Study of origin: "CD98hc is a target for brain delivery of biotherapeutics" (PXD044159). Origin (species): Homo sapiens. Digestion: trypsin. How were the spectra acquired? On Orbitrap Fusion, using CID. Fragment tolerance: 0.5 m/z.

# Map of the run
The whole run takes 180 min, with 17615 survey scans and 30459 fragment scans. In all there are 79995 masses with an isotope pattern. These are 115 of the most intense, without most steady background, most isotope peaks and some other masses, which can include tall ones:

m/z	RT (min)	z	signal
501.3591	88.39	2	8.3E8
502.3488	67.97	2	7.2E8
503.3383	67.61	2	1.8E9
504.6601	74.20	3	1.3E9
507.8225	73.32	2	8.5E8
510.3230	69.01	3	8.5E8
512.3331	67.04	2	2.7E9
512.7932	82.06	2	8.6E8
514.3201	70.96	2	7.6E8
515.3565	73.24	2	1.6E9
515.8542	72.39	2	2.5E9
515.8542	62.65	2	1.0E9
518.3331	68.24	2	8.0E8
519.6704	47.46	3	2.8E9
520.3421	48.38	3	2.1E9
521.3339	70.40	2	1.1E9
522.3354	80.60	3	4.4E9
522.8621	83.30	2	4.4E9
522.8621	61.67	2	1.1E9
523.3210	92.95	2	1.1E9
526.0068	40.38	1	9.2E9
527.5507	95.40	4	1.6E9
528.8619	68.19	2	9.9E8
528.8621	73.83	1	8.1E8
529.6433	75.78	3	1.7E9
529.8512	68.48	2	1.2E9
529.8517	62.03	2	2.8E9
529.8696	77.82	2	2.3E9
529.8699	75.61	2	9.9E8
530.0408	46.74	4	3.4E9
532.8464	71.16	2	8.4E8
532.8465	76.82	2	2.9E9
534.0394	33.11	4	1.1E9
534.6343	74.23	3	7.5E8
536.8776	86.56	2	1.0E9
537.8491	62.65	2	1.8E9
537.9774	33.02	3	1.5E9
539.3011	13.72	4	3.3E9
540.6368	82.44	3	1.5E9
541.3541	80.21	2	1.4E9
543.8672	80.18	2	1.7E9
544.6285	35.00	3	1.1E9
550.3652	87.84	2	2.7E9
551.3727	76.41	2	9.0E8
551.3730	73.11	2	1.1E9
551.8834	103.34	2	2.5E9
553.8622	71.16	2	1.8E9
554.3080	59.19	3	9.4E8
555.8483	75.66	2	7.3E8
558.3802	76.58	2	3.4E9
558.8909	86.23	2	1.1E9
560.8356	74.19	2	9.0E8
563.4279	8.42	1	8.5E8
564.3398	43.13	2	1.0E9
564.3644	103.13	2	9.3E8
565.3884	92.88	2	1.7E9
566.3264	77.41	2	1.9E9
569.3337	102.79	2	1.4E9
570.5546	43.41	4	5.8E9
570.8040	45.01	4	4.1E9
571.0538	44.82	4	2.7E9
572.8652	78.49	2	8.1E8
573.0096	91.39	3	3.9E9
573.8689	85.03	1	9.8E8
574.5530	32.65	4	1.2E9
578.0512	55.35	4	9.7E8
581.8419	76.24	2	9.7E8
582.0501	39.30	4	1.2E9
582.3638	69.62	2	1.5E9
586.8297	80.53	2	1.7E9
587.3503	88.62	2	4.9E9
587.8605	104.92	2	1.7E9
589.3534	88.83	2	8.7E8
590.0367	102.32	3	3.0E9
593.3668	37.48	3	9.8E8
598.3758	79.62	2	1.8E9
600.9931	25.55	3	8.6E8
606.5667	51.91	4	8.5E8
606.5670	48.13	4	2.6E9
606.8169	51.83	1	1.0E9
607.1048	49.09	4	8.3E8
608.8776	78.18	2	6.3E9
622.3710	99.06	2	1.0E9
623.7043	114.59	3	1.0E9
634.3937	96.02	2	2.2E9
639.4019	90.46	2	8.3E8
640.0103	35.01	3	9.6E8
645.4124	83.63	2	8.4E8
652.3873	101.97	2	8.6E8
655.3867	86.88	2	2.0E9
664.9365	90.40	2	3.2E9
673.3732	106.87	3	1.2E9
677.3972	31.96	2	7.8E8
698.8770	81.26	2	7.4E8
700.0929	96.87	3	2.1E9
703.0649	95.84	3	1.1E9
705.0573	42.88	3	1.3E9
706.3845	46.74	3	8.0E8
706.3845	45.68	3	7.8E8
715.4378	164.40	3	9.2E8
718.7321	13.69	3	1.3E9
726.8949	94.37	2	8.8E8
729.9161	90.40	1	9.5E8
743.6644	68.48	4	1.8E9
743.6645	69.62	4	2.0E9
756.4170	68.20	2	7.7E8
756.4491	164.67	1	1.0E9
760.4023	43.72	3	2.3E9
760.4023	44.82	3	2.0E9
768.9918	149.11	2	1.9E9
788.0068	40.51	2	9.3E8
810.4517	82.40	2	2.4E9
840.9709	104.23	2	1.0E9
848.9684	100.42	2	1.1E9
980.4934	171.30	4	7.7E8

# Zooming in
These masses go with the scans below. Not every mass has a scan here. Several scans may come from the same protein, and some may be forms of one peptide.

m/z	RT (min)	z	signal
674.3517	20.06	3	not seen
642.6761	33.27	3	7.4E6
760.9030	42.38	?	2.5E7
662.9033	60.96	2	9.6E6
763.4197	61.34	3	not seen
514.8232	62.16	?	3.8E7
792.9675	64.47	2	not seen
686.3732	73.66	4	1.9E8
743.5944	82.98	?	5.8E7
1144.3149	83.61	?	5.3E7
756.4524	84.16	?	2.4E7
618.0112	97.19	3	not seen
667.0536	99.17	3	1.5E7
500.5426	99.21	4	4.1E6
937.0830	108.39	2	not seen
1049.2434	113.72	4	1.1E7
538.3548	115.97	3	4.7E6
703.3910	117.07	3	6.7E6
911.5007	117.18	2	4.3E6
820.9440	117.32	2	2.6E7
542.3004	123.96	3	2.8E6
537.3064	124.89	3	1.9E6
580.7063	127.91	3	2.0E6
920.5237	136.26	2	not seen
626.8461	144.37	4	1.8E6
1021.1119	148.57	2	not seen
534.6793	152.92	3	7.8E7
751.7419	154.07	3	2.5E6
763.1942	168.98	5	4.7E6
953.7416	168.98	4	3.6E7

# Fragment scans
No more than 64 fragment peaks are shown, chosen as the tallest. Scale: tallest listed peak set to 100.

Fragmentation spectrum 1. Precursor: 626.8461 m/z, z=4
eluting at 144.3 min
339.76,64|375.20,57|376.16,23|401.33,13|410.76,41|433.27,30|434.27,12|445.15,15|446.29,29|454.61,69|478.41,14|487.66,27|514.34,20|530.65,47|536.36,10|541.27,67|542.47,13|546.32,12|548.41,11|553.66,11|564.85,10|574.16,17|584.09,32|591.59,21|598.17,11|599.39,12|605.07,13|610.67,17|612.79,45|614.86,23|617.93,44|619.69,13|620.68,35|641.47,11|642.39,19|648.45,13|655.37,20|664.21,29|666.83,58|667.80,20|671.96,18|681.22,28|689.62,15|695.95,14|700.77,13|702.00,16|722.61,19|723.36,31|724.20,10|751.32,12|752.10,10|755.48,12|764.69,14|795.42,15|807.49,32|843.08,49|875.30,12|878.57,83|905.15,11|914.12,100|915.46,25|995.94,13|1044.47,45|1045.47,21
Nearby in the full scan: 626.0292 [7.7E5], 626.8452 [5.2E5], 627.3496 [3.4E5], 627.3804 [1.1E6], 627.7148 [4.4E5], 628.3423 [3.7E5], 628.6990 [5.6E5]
Ion assignments: 339.76 -> b4^2+, 375.20 -> b5^2+, 401.33 -> y3, 410.76 -> b6^2+, 446.29 -> b7^2+, 454.61 -> b11^3+, 514.34 -> y4, 530.65 -> b13^3+, 541.27 -> b3, 542.47 -> b3 iso1, 584.09 -> b14^3+, 612.79 -> b10^2+, 642.39 -> y5, 681.22 -> b11^2+, 755.48 -> y6, 795.42 -> b13^2+, 807.49 -> y13^2+, 843.08 -> y14^2+, 875.30 -> b14^2+, 878.57 -> y15^2+, 914.12 -> y16^2+, 915.46 -> y7, 995.94 -> b16^2+, 1044.47 -> y8, 1045.47 -> y8 iso1
Proposed peptide: (+229.16)-TPLHAAAFADHVEC(+57.02)LQLLLR, probability 0.99
Protein: Serine/threonine-protein phosphatase 6 regulatory ankyrin repeat subunit B (ANKRD44, Q8N8A2)

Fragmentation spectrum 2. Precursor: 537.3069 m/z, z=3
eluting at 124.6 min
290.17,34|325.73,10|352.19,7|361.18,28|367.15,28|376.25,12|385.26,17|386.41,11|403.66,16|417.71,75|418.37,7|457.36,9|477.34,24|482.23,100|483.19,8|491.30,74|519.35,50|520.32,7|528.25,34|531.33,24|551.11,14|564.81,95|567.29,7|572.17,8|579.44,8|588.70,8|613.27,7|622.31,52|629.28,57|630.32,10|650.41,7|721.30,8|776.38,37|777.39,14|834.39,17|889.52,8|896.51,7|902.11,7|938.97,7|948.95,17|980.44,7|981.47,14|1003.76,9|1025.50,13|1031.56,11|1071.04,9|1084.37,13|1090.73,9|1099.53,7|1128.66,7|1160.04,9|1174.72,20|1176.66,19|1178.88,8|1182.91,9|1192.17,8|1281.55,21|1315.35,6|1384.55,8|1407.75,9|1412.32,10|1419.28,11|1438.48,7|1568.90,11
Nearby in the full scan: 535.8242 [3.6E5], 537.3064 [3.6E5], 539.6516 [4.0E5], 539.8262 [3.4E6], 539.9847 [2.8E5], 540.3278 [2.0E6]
Ion assignments: 290.17 -> b3^2+, 325.73 -> b4^2+, 361.18 -> b5^2+, 367.15 -> b1, 385.26 -> y3, 417.71 -> b6^2+, 482.23 -> y4, 483.19 -> y4 iso1, 491.30 -> b7^2+, 531.33 -> prec-H2O^3+, 564.81 -> b8^2+, 622.31 -> y11^2+, 629.28 -> y5, 630.32 -> y5 iso1, 650.41 -> b4, 721.30 -> b5, 776.38 -> y6, 777.39 -> y6 iso1, 834.39 -> b6, 889.52 -> y7, 981.47 -> b7, 1031.56 -> y9, 1128.66 -> b8
Proposed peptide: (+229.16)-HPDAALFFPPLR, probability 0.99
Protein: Matrix metalloproteinase-28 (MMP28, Q9H239)

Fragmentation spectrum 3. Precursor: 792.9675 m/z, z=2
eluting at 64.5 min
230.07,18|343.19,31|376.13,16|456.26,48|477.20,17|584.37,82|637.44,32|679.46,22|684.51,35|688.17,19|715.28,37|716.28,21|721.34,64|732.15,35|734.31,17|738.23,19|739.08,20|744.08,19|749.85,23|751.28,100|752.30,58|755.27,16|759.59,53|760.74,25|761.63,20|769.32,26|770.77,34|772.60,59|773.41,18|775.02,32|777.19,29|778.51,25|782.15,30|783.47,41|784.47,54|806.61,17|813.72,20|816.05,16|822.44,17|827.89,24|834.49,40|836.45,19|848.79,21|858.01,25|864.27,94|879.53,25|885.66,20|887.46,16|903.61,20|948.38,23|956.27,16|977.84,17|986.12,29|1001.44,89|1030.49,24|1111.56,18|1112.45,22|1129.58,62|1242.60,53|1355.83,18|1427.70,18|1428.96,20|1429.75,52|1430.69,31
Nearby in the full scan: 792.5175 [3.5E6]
Ion assignments: 343.19 -> b1, 376.13 -> y1 or y4^2+, 456.26 -> b2, 477.20 -> y2, 584.37 -> b3, 637.44 -> y3, 721.34 -> b4, 734.31 -> y4-NH3, 751.28 -> y4, 752.30 -> y4 iso1, 834.49 -> b5, 864.27 -> y5, 948.38 -> b6, 1001.44 -> y6, 1111.56 -> y7-H2O, 1129.58 -> y7, 1242.60 -> y8
Proposed peptide: (+229.16)-LLQHLNC(+57.02)TK(+229.16), probability 0.99
Protein: Caspase-10 (CASP10, Q92851)

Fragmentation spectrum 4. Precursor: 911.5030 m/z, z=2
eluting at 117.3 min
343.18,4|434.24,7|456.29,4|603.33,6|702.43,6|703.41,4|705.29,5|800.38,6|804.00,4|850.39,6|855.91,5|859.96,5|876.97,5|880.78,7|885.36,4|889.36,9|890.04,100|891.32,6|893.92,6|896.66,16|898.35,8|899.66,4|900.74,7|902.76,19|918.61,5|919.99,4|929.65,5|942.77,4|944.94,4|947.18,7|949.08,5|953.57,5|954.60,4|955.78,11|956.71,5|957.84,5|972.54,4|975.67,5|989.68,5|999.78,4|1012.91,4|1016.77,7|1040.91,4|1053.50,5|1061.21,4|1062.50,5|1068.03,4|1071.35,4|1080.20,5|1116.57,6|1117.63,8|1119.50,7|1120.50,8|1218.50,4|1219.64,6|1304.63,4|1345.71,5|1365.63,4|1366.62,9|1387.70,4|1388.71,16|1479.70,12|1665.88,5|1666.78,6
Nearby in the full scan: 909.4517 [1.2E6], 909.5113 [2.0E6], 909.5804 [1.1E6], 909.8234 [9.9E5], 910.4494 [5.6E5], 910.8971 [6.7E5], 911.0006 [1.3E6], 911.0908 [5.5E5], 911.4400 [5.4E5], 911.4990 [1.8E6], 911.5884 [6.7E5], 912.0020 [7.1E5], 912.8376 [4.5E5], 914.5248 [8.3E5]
Ion assignments: 456.29 -> b2, 603.33 -> b3, 702.43 -> b4, 902.76 -> prec-H2O^2+, 918.61 -> b6, 975.67 -> b7, 1062.50 -> b8, 1120.50 -> y11, 1219.64 -> y12, 1304.63 -> b10, 1366.62 -> y13, 1479.70 -> y14
Proposed peptide: (+229.16)-ILFVSQ(+0.98)GSEIASQGR, probability 0.95
Protein: Ufm1-specific protease 2 (UFSP2, Q9NUQ7)

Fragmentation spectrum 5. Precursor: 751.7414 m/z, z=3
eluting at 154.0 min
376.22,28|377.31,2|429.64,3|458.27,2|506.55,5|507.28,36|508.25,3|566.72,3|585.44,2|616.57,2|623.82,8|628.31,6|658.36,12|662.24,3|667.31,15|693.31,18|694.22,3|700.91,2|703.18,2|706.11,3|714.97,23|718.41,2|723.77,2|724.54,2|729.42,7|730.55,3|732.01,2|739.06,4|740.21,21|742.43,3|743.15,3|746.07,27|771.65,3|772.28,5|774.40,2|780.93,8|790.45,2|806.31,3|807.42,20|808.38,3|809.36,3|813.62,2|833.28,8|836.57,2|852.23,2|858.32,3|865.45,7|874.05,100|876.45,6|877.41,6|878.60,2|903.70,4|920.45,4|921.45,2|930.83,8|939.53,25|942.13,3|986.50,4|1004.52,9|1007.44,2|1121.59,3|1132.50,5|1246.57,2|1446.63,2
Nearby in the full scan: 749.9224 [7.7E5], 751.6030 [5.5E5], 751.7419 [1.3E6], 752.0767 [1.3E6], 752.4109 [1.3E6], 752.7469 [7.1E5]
Ion assignments: 376.22 -> y1, 377.31 -> y1 iso1, 458.27 -> b2, 507.28 -> y2, 508.25 -> y2 iso1, 566.72 -> b8^2+, 623.82 -> b9^2+, 628.31 -> b4, 658.36 -> b10-H2O^2+, 667.31 -> b10^2+, 693.31 -> y3, 694.22 -> y3 iso1, 714.97 -> b11-H2O^2+, 729.42 -> b5, 730.55 -> b5 iso1, 746.07 -> prec-H2O^3+, 780.93 -> b12^2+, 790.45 -> y4-NH3, 807.42 -> y4, 808.38 -> y4 iso1, 874.05 -> b13^2+, 876.45 -> b6, 920.45 -> y5, 921.45 -> y5 iso1, 939.53 -> b14^2+, 986.50 -> b7-H2O, 1004.52 -> b7, 1007.44 -> y6, 1121.59 -> y7, 1132.50 -> b8, 1246.57 -> b9, 1446.63 -> b11
Proposed peptide: (+229.16)-VEGLTFQQNSLNWMK(+229.16), probability 0.99
Protein: Angiotensinogen (AGT, P01019)

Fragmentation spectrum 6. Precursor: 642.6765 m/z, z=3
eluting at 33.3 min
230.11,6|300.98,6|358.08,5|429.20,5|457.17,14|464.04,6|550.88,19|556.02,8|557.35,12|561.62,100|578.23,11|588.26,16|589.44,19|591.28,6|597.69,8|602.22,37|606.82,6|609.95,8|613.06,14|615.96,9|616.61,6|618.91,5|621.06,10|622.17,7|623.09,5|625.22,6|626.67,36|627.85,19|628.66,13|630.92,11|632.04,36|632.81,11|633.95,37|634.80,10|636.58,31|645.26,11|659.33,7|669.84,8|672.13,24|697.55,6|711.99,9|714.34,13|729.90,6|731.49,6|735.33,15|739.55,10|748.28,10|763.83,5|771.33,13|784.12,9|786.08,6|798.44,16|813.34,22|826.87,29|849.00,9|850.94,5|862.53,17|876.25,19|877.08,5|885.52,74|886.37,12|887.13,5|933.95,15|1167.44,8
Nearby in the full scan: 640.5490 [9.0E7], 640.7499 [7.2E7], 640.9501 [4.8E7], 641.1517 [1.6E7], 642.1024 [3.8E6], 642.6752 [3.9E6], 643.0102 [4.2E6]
Ion assignments: 300.98 -> b1, 429.20 -> a3, 457.17 -> b3, 556.02 -> y6, 578.23 -> b10^2+, 588.26 -> b4, 606.82 -> b11^2+, 625.22 -> y7-H2O, 636.58 -> prec-H2O^3+, 645.26 -> b5, 669.84 -> y15^2+, 714.34 -> y8 or b14^2+, 735.33 -> y16^2+, 771.33 -> y9, 798.44 -> b16^2+, 813.34 -> y18^2+, 826.87 -> b17^2+, 876.25 -> b18^2+, 1167.44 -> y13-NH3
Proposed peptide: (+229.16)-AGVMGPP(+15.99)GSRGASGPAGVR, probability 0.70
Protein: Collagen alpha-2(I) chain (COL1A2, P08123), if the peptide is right

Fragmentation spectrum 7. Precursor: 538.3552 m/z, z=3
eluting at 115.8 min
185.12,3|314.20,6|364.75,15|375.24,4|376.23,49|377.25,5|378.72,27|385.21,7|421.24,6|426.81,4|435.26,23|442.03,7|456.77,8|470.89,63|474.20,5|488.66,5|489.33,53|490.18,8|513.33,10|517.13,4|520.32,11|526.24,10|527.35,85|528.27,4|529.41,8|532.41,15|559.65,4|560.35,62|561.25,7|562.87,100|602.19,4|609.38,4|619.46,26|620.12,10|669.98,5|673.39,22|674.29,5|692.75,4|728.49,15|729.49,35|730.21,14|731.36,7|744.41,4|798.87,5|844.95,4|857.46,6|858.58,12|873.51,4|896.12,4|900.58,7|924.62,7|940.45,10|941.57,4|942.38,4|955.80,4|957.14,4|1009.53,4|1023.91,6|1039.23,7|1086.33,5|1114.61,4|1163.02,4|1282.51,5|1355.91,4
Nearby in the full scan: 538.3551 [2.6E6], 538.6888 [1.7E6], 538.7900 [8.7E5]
Ion assignments: 314.20 -> b3^2+, 376.23 -> y1, 377.25 -> y1 iso1, 378.72 -> b4^2+, 435.26 -> b5^2+, 470.89 -> b6^2+, 489.33 -> y2, 490.18 -> y2 iso1, 527.35 -> b7^2+, 532.41 -> prec-H2O^3+, 560.35 -> y3, 561.25 -> y3 iso1, 562.87 -> b8^2+, 609.38 -> b3-H2O, 619.46 -> b9^2+, 673.39 -> y4, 674.29 -> y4 iso1, 728.49 -> a4, 744.41 -> y5, 857.46 -> y6, 940.45 -> b6, 941.57 -> b6 iso1, 1114.61 -> y8
Proposed peptide: (+229.16)-RLQELALALK(+229.16), probability 0.99
Protein: Transmembrane protein 120A (TMEM120A, Q9BXJ8)

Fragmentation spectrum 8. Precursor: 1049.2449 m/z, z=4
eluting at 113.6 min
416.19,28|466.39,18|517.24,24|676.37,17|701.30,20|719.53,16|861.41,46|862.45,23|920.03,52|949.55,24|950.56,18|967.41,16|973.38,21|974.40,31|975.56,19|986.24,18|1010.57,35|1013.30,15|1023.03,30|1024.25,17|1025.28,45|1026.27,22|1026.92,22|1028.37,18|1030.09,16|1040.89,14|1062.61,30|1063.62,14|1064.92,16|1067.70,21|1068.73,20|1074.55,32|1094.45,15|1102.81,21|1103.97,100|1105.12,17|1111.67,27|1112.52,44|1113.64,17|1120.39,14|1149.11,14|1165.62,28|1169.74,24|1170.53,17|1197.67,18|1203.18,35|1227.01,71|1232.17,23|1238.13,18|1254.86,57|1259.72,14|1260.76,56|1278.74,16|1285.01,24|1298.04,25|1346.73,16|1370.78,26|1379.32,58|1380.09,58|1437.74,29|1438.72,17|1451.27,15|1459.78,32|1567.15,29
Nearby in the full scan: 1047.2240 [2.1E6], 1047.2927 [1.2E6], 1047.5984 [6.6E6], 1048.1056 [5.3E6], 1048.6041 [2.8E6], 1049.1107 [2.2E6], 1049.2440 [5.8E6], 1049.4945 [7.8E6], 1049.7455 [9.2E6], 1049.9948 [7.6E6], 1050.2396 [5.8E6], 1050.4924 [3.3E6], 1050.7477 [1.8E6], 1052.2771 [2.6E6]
Ion assignments: 416.19 -> y4, 517.24 -> y5, 676.37 -> b4, 701.30 -> y7, 719.53 -> b11^2+, 861.41 -> y8, 862.45 -> y8 iso1, 920.03 -> y25^3+, 949.55 -> b7, 950.56 -> b7 iso1, 973.38 -> y26^3+, 974.40 -> y9, 975.56 -> y9 iso1, 986.24 -> b16^2+, 1062.61 -> b8, 1063.62 -> b8 iso1, 1067.70 -> b17^2+, 1074.55 -> b27^3+, 1111.67 -> y10, 1112.52 -> y20^2+, 1169.74 -> y21^2+, 1203.18 -> b30^3+, 1238.13 -> y22^2+, 1259.72 -> b10-H2O, 1379.32 -> y25^2+, 1437.74 -> b11, 1438.72 -> b11 iso1, 1567.15 -> y28^2+
Proposed peptide: (+229.16)-LYGITTALSQC(+57.02)PQGHNYC(+57.02)SVNNGGC(+57.02)THLC(+57.02)LATPGSR, probability 0.99
Protein: Nidogen-1 (NID1, P14543)

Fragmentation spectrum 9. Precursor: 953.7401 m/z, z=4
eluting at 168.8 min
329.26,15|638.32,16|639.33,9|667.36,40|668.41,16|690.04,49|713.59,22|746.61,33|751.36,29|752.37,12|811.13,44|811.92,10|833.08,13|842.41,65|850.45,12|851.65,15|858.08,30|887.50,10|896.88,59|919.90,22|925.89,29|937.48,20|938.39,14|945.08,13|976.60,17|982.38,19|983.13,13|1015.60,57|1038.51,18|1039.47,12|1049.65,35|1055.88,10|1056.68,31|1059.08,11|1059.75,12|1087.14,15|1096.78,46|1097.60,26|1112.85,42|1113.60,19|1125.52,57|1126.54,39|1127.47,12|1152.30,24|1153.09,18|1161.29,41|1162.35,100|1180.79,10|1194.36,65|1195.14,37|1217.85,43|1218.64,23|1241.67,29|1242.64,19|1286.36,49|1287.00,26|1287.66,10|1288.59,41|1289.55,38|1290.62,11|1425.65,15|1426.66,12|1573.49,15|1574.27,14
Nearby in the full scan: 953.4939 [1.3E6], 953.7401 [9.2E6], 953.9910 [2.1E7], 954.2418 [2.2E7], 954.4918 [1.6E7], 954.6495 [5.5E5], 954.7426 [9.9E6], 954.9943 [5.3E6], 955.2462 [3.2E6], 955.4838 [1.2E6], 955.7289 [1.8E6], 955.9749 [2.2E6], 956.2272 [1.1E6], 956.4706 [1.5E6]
Ion assignments: 329.26 -> b1, 638.32 -> y6, 667.36 -> b4, 668.41 -> b4 iso1, 690.04 -> b11^2+, 713.59 -> y13^2+, 746.61 -> b12^2+, 751.36 -> y7, 752.37 -> y7 iso1, 811.13 -> b13^2+, 842.41 -> b20^3+, 850.45 -> y8, 858.08 -> y22^3+, 937.48 -> y9, 938.39 -> y9 iso1, 1038.51 -> y10, 1039.47 -> y10 iso1, 1055.88 -> b17^2+, 1059.08 -> b26^3+, 1096.78 -> y19^2+, 1112.85 -> b18^2+, 1125.52 -> y11, 1126.54 -> y11 iso1, 1161.29 -> y20^2+, 1194.36 -> b19^2+, 1217.85 -> y21^2+, 1241.67 -> b10, 1242.64 -> b10 iso1, 1286.36 -> y22^2+, 1288.59 -> y12, 1289.55 -> y12 iso1, 1425.65 -> y13, 1426.66 -> y13 iso1, 1573.49 -> y28^2+
Proposed peptide: (+229.16)-VPQIPFGSSVHIEPYTELYHYSTSVITSSSTR, probability 0.99
Protein: Nidogen-1 (NID1, P14543)

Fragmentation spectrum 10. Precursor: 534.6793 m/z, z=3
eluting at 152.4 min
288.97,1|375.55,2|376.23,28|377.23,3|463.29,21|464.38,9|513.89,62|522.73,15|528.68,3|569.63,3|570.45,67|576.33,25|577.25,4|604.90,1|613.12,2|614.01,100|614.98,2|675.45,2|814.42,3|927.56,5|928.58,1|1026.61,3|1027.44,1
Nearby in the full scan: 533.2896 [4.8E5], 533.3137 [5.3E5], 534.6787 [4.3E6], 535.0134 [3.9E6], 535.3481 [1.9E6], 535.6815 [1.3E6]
Ion assignments: 376.23 -> y1, 377.23 -> y1 iso1, 463.29 -> y2, 513.89 -> b7^2+, 528.68 -> prec-H2O^3+, 570.45 -> b8^2+, 576.33 -> y3, 577.25 -> y3 iso1, 614.01 -> b9^2+, 675.45 -> y4, 814.42 -> b5, 927.56 -> b6, 928.58 -> b6 iso1, 1026.61 -> b7, 1027.44 -> b7 iso1
Proposed peptide: (+229.16)-QLITELVISK(+229.16), probability 0.99
Protein: Synapsin-2 (SYN2, Q92777)

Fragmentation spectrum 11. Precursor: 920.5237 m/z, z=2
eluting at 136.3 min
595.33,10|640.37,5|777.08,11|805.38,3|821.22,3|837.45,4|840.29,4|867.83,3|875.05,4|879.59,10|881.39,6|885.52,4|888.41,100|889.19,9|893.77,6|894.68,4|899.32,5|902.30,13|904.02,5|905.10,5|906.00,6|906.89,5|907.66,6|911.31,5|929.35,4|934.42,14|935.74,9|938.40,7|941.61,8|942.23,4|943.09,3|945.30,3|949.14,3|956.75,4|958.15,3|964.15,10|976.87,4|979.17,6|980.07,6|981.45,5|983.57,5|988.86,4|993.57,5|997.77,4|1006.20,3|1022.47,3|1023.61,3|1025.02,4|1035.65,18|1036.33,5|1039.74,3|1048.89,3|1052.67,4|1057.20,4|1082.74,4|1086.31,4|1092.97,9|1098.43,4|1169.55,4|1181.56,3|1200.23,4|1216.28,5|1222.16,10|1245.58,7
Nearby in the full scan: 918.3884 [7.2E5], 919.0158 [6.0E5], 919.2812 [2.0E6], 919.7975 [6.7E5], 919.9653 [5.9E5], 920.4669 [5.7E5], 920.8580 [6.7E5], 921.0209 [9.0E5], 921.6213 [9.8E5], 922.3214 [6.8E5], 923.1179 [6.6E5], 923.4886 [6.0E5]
Ion assignments: 595.33 -> y5, 837.45 -> y7, 902.30 -> b6, 938.40 -> y8, 1098.43 -> b8-H2O, 1245.58 -> b9
Proposed peptide: (+229.16)-GM(+15.99)AFLHTLEPLIPR, probability 0.90
Protein: Scaffold protein ILK (ILK, Q13418)

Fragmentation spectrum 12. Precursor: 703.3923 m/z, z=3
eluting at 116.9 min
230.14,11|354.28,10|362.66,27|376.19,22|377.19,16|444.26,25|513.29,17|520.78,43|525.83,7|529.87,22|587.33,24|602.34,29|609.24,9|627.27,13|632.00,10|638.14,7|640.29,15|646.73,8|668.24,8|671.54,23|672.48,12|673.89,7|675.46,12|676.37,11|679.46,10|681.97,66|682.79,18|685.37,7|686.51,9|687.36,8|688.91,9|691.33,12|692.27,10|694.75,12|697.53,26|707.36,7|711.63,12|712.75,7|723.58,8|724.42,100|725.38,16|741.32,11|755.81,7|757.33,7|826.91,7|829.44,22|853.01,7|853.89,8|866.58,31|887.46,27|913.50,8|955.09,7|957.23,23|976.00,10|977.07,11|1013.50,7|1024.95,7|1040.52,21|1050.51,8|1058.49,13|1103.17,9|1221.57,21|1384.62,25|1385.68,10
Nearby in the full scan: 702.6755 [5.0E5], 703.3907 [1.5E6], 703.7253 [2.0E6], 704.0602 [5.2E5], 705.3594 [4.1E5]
Ion assignments: 362.66 -> y4^2+, 376.19 -> y1, 444.26 -> y5^2+, 513.29 -> y2, 520.78 -> b7-H2O^2+, 525.83 -> y6^2+, 529.87 -> b7^2+, 587.33 -> b3, 602.34 -> b8-H2O^2+, 609.24 -> y3-H2O, 627.27 -> y3, 640.29 -> y8^2+, 697.53 -> prec-H2O^3+, 707.36 -> y4-NH3, 724.42 -> y4, 725.38 -> y4 iso1, 741.32 -> b10^2+, 829.44 -> b5, 866.58 -> y12^2+, 887.46 -> y5, 1040.52 -> b7-H2O, 1050.51 -> y6, 1058.49 -> b7, 1221.57 -> b8, 1384.62 -> b9, 1385.68 -> b9 iso1
Proposed peptide: (+229.16)-FPLIEQTYYPNHK(+229.16), probability 0.99
Protein: Synapsin-2 (SYN2, Q92777)

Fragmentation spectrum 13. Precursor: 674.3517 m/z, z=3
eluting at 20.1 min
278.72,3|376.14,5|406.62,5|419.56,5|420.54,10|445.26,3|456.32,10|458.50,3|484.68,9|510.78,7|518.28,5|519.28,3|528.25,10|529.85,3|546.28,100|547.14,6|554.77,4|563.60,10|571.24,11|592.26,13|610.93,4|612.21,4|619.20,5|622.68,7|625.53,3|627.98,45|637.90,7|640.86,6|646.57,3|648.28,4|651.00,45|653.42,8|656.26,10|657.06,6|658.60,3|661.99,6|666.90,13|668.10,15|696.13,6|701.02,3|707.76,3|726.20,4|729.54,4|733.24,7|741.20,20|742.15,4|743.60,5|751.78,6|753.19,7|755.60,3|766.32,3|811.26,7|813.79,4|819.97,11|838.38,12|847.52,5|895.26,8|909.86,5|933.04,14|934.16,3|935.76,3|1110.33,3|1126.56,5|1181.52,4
Ion assignments: 420.54 -> b6^2+, 456.32 -> b7^2+, 484.68 -> b8^2+, 528.25 -> b9^2+, 563.60 -> b10^2+, 571.24 -> y5, 592.26 -> b11^2+, 627.98 -> y6, 640.86 -> b12^2+, 656.26 -> y14^2+, 668.10 -> prec-H2O^3+, 741.20 -> y7 or y16^2+, 838.38 -> y8, 895.26 -> y9, 1110.33 -> y12, 1126.56 -> b10, 1181.52 -> y13
Proposed peptide: (+229.16)-RGPNGEAGSAGPP(+15.99)GP(+15.99)P(+15.99)GLR, probability 0.75
Protein: Collagen alpha-2(I) chain (COL1A2, P08123), if the peptide is right

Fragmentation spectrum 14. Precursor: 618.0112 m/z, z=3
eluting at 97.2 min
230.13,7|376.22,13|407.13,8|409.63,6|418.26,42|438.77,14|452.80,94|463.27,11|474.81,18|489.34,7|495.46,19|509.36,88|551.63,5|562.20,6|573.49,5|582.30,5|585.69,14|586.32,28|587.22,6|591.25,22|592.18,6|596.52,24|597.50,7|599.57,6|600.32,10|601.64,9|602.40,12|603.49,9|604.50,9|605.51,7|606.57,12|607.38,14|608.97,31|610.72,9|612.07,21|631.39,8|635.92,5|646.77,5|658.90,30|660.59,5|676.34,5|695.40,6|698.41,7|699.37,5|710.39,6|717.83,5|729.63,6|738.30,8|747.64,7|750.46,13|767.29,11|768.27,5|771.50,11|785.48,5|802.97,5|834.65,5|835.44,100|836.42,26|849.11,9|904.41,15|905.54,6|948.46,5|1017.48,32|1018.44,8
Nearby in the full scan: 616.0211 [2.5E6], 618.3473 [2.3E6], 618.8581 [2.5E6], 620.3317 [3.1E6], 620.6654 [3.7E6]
Ion assignments: 376.22 -> y1, 418.26 -> y5^2+, 452.80 -> b5^2+, 463.27 -> y2, 474.81 -> y6^2+, 509.36 -> b6^2+, 591.25 -> y3, 592.18 -> y3 iso1, 607.38 -> b3, 612.07 -> prec-H2O^3+, 631.39 -> b8^2+, 695.40 -> b9^2+, 738.30 -> y4, 767.29 -> b4, 768.27 -> b4 iso1, 835.44 -> y5, 836.42 -> y5 iso1, 904.41 -> b5, 905.54 -> b5 iso1, 948.46 -> y6, 1017.48 -> b6, 1018.44 -> b6 iso1
Proposed peptide: (+229.16)-ITYC(+57.02)HLPFQSK(+229.16), probability 0.99
Protein: Syntaxin-binding protein 5-like (STXBP5L, Q9Y2K9)

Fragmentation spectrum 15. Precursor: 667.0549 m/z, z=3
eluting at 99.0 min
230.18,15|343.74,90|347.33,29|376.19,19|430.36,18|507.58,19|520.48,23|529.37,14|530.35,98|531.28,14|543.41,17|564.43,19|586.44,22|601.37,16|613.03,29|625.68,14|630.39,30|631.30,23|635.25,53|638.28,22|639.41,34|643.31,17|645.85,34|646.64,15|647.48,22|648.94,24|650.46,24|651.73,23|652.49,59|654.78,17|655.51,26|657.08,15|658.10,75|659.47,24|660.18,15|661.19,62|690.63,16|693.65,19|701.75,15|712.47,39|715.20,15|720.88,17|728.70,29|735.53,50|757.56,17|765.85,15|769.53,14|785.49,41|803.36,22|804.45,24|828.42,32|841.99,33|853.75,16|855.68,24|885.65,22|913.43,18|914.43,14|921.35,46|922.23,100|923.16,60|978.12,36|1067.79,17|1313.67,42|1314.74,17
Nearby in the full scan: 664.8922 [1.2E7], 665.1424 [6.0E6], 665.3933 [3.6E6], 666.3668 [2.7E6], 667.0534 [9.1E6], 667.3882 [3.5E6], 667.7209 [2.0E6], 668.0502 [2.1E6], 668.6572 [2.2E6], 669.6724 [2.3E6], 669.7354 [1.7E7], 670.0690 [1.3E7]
Ion assignments: 343.74 -> y4^2+, 376.19 -> y1, 430.36 -> b2, 530.35 -> y3, 531.28 -> y3 iso1, 543.41 -> b3 or b8^2+, 586.44 -> y8^2+, 639.41 -> b4-H2O, 643.31 -> y9^2+, 661.19 -> prec-H2O^3+, 735.53 -> b11^2+, 785.49 -> y12^2+, 828.42 -> b6, 841.99 -> y13^2+, 1313.67 -> b10, 1314.74 -> b10 iso1
Proposed peptide: (+229.16)-SIINGNWAIDRPGK(+229.16), probability 0.99
Protein: Thrombospondin type-1 domain-containing protein 4 (THSD4, Q6ZMP0)

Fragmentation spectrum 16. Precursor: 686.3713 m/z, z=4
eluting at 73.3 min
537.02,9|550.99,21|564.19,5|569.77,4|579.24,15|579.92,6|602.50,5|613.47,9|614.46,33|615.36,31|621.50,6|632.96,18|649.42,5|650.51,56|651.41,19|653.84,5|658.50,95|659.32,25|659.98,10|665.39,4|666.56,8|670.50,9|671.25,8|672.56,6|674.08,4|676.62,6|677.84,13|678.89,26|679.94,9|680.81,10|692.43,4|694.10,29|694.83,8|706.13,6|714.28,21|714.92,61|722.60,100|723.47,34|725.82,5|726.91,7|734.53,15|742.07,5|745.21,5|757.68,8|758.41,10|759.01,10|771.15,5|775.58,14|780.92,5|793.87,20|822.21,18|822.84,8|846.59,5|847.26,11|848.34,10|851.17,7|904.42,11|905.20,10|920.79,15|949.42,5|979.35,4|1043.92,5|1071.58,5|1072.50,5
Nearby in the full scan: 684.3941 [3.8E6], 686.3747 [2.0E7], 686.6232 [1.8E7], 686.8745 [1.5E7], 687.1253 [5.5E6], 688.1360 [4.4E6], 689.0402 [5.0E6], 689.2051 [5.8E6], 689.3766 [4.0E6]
Ion assignments: 632.96 -> y20^3+, 650.51 -> b12^2+, 658.50 -> y5, 659.32 -> y5 iso1, 678.89 -> b13^2+, 694.10 -> y13^2+, 722.60 -> y14^2+, 734.53 -> b5, 758.41 -> y15^2+, 793.87 -> y16^2+, 822.21 -> y17^2+, 904.42 -> b7, 1071.58 -> b22^2+
Proposed peptide: (+229.16)-GYP(+15.99)GNIGPVGAAGAP(+15.99)GPHGPVGPAGK(+229.16), probability 0.35
Protein: Collagen alpha-2(I) chain (COL1A2, P08123), if the peptide is right

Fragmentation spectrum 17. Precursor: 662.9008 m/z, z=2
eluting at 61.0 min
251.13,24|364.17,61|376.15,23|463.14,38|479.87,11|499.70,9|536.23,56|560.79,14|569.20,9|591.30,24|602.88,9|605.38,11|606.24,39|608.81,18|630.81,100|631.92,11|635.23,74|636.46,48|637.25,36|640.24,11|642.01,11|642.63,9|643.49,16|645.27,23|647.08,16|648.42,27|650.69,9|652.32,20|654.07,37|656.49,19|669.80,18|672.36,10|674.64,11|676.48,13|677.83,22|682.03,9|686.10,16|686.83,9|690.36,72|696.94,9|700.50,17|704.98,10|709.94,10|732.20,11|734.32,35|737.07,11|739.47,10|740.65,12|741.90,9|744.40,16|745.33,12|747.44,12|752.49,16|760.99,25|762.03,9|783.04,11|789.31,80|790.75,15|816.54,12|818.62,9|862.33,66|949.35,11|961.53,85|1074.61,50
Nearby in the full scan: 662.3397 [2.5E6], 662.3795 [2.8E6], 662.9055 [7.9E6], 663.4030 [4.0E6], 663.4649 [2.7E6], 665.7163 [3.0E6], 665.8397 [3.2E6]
Ion assignments: 251.13 -> b2, 364.17 -> b3, 376.15 -> y1, 463.14 -> b4, 536.23 -> y2, 591.30 -> b5, 606.24 -> y8^2+, 635.23 -> y3, 654.07 -> prec-H2O^2+, 672.36 -> b6-H2O, 690.36 -> b6, 734.32 -> y4, 789.31 -> b7, 862.33 -> y5, 961.53 -> y6, 1074.61 -> y7
Proposed peptide: LHIVQVVC(+57.02)K(+229.16), probability 0.99
Protein: Chloride intracellular channel protein 1 (CLIC1, O00299)

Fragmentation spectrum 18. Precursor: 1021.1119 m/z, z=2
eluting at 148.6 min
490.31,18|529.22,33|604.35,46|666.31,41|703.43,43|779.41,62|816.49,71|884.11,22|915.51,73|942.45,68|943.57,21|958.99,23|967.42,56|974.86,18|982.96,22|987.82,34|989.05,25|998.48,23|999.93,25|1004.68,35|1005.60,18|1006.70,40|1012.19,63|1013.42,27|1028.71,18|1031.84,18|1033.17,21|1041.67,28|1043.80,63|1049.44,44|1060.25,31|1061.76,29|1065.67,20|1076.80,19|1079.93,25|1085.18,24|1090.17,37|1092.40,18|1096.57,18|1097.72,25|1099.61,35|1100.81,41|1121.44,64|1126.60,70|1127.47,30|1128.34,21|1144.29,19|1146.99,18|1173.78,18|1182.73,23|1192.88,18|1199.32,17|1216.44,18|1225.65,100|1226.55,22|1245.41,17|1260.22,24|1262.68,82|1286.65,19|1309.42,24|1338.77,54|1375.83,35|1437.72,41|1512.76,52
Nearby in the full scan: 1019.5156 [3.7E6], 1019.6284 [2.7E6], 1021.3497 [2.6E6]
Ion assignments: 490.31 -> y2, 529.22 -> b3, 604.35 -> y3, 666.31 -> b4, 703.43 -> y4, 779.41 -> b5, 816.49 -> y5, 915.51 -> y6, 942.45 -> b6, 943.57 -> b6 iso1, 1012.19 -> prec-H2O^2+, 1028.71 -> y7, 1099.61 -> y8, 1126.60 -> b8, 1127.47 -> b8 iso1, 1225.65 -> b9, 1226.55 -> b9 iso1, 1262.68 -> y9, 1338.77 -> b10, 1375.83 -> y10, 1437.72 -> b11, 1512.76 -> y11
Proposed peptide: (+229.16)-GLQ(+0.98)HLYALVLVNNK(+229.16), probability 0.95
Protein: Biglycan (BGN, P21810)

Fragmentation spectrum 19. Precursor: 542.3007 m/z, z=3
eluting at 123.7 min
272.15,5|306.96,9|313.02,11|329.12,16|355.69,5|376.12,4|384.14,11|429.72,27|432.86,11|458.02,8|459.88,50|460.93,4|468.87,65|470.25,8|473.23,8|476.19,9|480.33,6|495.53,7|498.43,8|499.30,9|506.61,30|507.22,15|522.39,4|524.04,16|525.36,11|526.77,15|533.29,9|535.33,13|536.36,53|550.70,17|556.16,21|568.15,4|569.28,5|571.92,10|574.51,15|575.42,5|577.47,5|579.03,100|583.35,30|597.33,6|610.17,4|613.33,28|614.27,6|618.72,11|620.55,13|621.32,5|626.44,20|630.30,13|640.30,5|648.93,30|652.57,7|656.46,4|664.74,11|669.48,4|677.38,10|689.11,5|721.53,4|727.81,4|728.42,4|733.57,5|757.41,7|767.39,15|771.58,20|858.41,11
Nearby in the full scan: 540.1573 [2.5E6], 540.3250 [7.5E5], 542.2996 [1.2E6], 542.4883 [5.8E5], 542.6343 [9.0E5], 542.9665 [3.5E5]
Ion assignments: 272.15 -> y2, 329.12 -> y3, 384.14 -> b7^2+, 429.72 -> y8^2+, 432.86 -> b8^2+, 506.61 -> y10^2+, 526.77 -> b10^2+, 535.33 -> y11^2+, 536.36 -> prec-H2O^3+, 556.16 -> b4 or y5-NH3, 574.51 -> b11-H2O^2+, 613.33 -> b5, 614.27 -> b5 iso1, 620.55 -> y13^2+, 630.30 -> y6, 648.93 -> b12^2+, 677.38 -> b13^2+, 767.39 -> b7, 858.41 -> y8
Proposed peptide: (+229.16)-GVGLGPGPMGLMGPR, probability 0.99
Protein: Collagen alpha-2(I) chain (COL1A2, P08123)

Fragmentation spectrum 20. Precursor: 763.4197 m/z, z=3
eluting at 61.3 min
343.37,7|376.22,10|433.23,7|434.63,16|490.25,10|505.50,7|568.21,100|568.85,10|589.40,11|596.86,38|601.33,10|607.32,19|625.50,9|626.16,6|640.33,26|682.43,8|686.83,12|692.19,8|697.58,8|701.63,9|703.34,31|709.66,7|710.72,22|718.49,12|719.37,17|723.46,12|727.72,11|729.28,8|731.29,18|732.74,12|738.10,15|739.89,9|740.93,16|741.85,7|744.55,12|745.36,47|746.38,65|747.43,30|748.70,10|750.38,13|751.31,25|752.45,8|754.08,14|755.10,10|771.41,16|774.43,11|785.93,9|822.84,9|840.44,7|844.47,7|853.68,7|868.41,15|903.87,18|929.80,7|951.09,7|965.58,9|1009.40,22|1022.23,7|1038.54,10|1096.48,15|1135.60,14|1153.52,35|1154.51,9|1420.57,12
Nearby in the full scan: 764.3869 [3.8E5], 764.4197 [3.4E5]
Ion assignments: 376.22 -> y1, 433.23 -> y2, 434.63 -> y7^2+, 568.21 -> y10^2+, 596.86 -> y11^2+, 601.33 -> y4, 640.33 -> y12^2+ or y5-H2O, 682.43 -> b13^2+, 710.72 -> b14^2+, 750.38 -> b15-H2O^2+, 771.41 -> y6, 844.47 -> b17^2+, 868.41 -> y7, 951.09 -> y19^2+, 1009.40 -> b9, 1038.54 -> y9, 1096.48 -> b10, 1135.60 -> y10, 1153.52 -> b11, 1154.51 -> b11 iso1, 1420.57 -> b14
Proposed peptide: (+229.16)-TGPP(+15.99)GPSGISGPP(+15.99)GPP(+15.99)GPAGK(+229.16), probability 0.35
Protein: Collagen alpha-2(I) chain (COL1A2, P08123), if the peptide is right

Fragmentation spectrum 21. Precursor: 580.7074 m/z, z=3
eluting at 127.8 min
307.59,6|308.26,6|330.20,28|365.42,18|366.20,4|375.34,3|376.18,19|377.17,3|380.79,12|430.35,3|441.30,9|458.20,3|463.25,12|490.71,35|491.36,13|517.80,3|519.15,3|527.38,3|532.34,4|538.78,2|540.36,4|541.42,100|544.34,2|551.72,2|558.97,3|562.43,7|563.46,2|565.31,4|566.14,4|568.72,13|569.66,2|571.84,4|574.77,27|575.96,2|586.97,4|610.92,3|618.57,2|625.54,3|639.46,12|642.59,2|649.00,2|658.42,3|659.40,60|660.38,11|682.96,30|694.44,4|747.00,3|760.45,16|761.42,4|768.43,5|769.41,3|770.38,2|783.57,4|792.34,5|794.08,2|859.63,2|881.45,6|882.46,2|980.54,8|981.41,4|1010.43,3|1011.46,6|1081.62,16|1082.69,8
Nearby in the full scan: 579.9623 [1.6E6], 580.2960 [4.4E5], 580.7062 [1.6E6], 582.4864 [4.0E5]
Ion assignments: 330.20 -> a1 or y4^2+, 376.18 -> y1, 377.17 -> y1 iso1, 380.79 -> y5^2+, 430.35 -> y6^2+, 441.30 -> b6^2+, 463.25 -> y2, 490.71 -> b7^2+, 540.36 -> a3, 541.42 -> b8^2+, 544.34 -> y3-H2O, 562.43 -> y3, 563.46 -> y3 iso1, 574.77 -> prec-H2O^3+, 586.97 -> y9^2+, 639.46 -> b10^2+, 659.40 -> y4, 660.38 -> y4 iso1, 682.96 -> b11^2+ or y11-H2O^2+, 760.45 -> y5, 761.42 -> y5 iso1, 768.43 -> b5, 769.41 -> b5 iso1, 859.63 -> y6, 881.45 -> b6, 882.46 -> b6 iso1, 980.54 -> b7, 981.41 -> b7 iso1, 1081.62 -> b8, 1082.69 -> b8 iso1
Proposed peptide: (+229.16)-QPLTVIVTPVSK(+229.16), probability 0.99
Protein: E3 ubiquitin-protein ligase Itchy homolog (ITCH, Q96J02)

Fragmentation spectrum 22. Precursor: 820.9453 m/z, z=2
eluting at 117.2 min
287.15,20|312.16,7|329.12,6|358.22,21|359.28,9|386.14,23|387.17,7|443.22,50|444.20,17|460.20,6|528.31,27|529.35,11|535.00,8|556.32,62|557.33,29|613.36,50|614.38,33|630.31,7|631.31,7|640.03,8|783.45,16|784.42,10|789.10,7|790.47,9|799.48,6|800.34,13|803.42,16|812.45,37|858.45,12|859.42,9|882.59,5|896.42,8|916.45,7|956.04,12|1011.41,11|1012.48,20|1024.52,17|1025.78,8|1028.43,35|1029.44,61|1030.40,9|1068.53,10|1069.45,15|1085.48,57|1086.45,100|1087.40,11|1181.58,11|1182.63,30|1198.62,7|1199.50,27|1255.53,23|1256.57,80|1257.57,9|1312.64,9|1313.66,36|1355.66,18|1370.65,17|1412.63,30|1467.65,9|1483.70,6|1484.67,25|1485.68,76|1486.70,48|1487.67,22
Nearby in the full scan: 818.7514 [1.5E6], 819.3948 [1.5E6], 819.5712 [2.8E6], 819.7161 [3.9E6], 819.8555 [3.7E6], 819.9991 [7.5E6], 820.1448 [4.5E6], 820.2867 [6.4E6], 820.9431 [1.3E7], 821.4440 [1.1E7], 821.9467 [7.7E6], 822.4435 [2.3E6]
Relative to scan 19, this peptide measures about 16.00 Da heavier. Shared peaks include scan 19's b5, y3, y6 and y8. Moved by the same mass: scan 19's b7 to 783.45.
Ion assignments: 287.15 -> b1, 312.16 -> y3-NH3, 329.12 -> y3, 358.22 -> a2, 386.14 -> b2, 387.17 -> b2 iso1, 443.22 -> b3, 444.20 -> b3 iso1, 460.20 -> y4, 528.31 -> a4, 556.32 -> b4, 557.33 -> b4 iso1, 613.36 -> b5, 630.31 -> y6, 783.45 -> b7, 858.45 -> y8, 1011.41 -> b9 or y10-NH3, 1028.43 -> y10, 1068.53 -> b10, 1085.48 -> y11, 1181.58 -> b11, 1198.62 -> y12, 1255.53 -> y13, 1312.64 -> b12
Proposed peptide: (+229.16)-GVGLGP(+15.99)GPMGLMGPR, probability 0.70 / (+229.16)-GVGLGPGPM(+15.99)GLMGPR, probability 0.30
Protein: Collagen alpha-2(I) chain (COL1A2, P08123)

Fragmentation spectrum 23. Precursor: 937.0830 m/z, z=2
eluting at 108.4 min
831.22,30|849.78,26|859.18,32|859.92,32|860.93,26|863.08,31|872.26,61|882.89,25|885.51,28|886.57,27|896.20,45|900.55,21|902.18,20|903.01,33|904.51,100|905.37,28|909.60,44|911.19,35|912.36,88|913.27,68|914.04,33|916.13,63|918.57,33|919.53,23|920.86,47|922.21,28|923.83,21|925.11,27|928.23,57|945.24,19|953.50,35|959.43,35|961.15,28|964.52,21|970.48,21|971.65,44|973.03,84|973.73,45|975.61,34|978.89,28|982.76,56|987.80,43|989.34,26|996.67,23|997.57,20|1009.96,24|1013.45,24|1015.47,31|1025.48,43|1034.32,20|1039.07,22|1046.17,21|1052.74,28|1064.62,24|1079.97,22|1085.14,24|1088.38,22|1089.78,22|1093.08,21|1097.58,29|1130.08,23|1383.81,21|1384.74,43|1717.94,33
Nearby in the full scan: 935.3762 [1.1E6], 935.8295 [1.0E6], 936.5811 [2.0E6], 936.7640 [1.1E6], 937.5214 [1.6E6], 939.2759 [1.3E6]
Ion assignments: nothing assigned
Proposed peptide: no reliable match

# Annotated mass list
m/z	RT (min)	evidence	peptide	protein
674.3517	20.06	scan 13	(+229.16)-RGPNGEAGSAGPP(+15.99)GP(+15.99)P(+15.99)GLR (uncertain)	COL1A2, if the peptide is right
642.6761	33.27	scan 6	(+229.16)-AGVMGPP(+15.99)GSRGASGPAGVR (uncertain)	COL1A2, if the peptide is right
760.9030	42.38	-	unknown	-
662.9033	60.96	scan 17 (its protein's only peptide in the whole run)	LHIVQVVC(+57.02)K(+229.16)	CLIC1 (rests on one peptide)
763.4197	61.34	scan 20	(+229.16)-TGPP(+15.99)GPSGISGPP(+15.99)GPP(+15.99)GPAGK(+229.16) (only a guess)	COL1A2, if the peptide is right
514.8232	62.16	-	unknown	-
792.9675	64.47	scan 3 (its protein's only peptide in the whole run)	(+229.16)-LLQHLNC(+57.02)TK(+229.16)	CASP10 (rests on one peptide)
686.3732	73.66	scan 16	(+229.16)-GYP(+15.99)GNIGPVGAAGAP(+15.99)GPHGPVGPAGK(+229.16) (only a guess)	COL1A2, if the peptide is right
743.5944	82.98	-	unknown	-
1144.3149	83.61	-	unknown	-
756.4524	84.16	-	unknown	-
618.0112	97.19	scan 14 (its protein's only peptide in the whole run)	(+229.16)-ITYC(+57.02)HLPFQSK(+229.16)	STXBP5L (rests on one peptide)
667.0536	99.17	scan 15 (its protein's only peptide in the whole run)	(+229.16)-SIINGNWAIDRPGK(+229.16)	THSD4 (rests on one peptide)
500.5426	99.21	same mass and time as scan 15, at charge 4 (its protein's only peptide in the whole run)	(+229.16)-SIINGNWAIDRPGK(+229.16)	THSD4 (rests on one peptide)
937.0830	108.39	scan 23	unknown	-
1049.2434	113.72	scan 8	(+229.16)-LYGITTALSQC(+57.02)PQGHNYC(+57.02)SVNNGGC(+57.02)THLC(+57.02)LATPGSR	NID1
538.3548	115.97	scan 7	(+229.16)-RLQELALALK(+229.16)	TMEM120A
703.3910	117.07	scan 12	(+229.16)-FPLIEQTYYPNHK(+229.16)	SYN2
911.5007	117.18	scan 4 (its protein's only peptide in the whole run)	(+229.16)-ILFVSQ(+0.98)GSEIASQGR	UFSP2 (rests on one peptide)
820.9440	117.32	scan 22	(+229.16)-GVGLGP(+15.99)GPMGLMGPR (site uncertain)	COL1A2
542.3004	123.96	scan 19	(+229.16)-GVGLGPGPMGLMGPR	COL1A2
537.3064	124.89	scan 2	(+229.16)-HPDAALFFPPLR	MMP28
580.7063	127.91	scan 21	(+229.16)-QPLTVIVTPVSK(+229.16)	ITCH
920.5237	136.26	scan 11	(+229.16)-GM(+15.99)AFLHTLEPLIPR	ILK
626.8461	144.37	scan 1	(+229.16)-TPLHAAAFADHVEC(+57.02)LQLLLR	ANKRD44
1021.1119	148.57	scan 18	(+229.16)-GLQ(+0.98)HLYALVLVNNK(+229.16)	BGN
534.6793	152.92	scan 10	(+229.16)-QLITELVISK(+229.16)	SYN2
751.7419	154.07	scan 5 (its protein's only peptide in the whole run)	(+229.16)-VEGLTFQQNSLNWMK(+229.16)	AGT (rests on one peptide)
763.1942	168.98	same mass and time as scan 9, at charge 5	(+229.16)-VPQIPFGSSVHIEPYTELYHYSTSVITSSSTR	NID1
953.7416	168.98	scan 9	(+229.16)-VPQIPFGSSVHIEPYTELYHYSTSVITSSSTR	NID1

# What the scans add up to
- Scans 8 and 9: 2 peptides of Nidogen-1 (NID1, P14543). These scans cover residues 556-587 and 1195-1230 of its 1247 residues.
- Scans 10 and 12: 2 peptides of Synapsin-2 (SYN2, Q92777). These scans cover residues 244-256 and 404-413 of its 582 residues.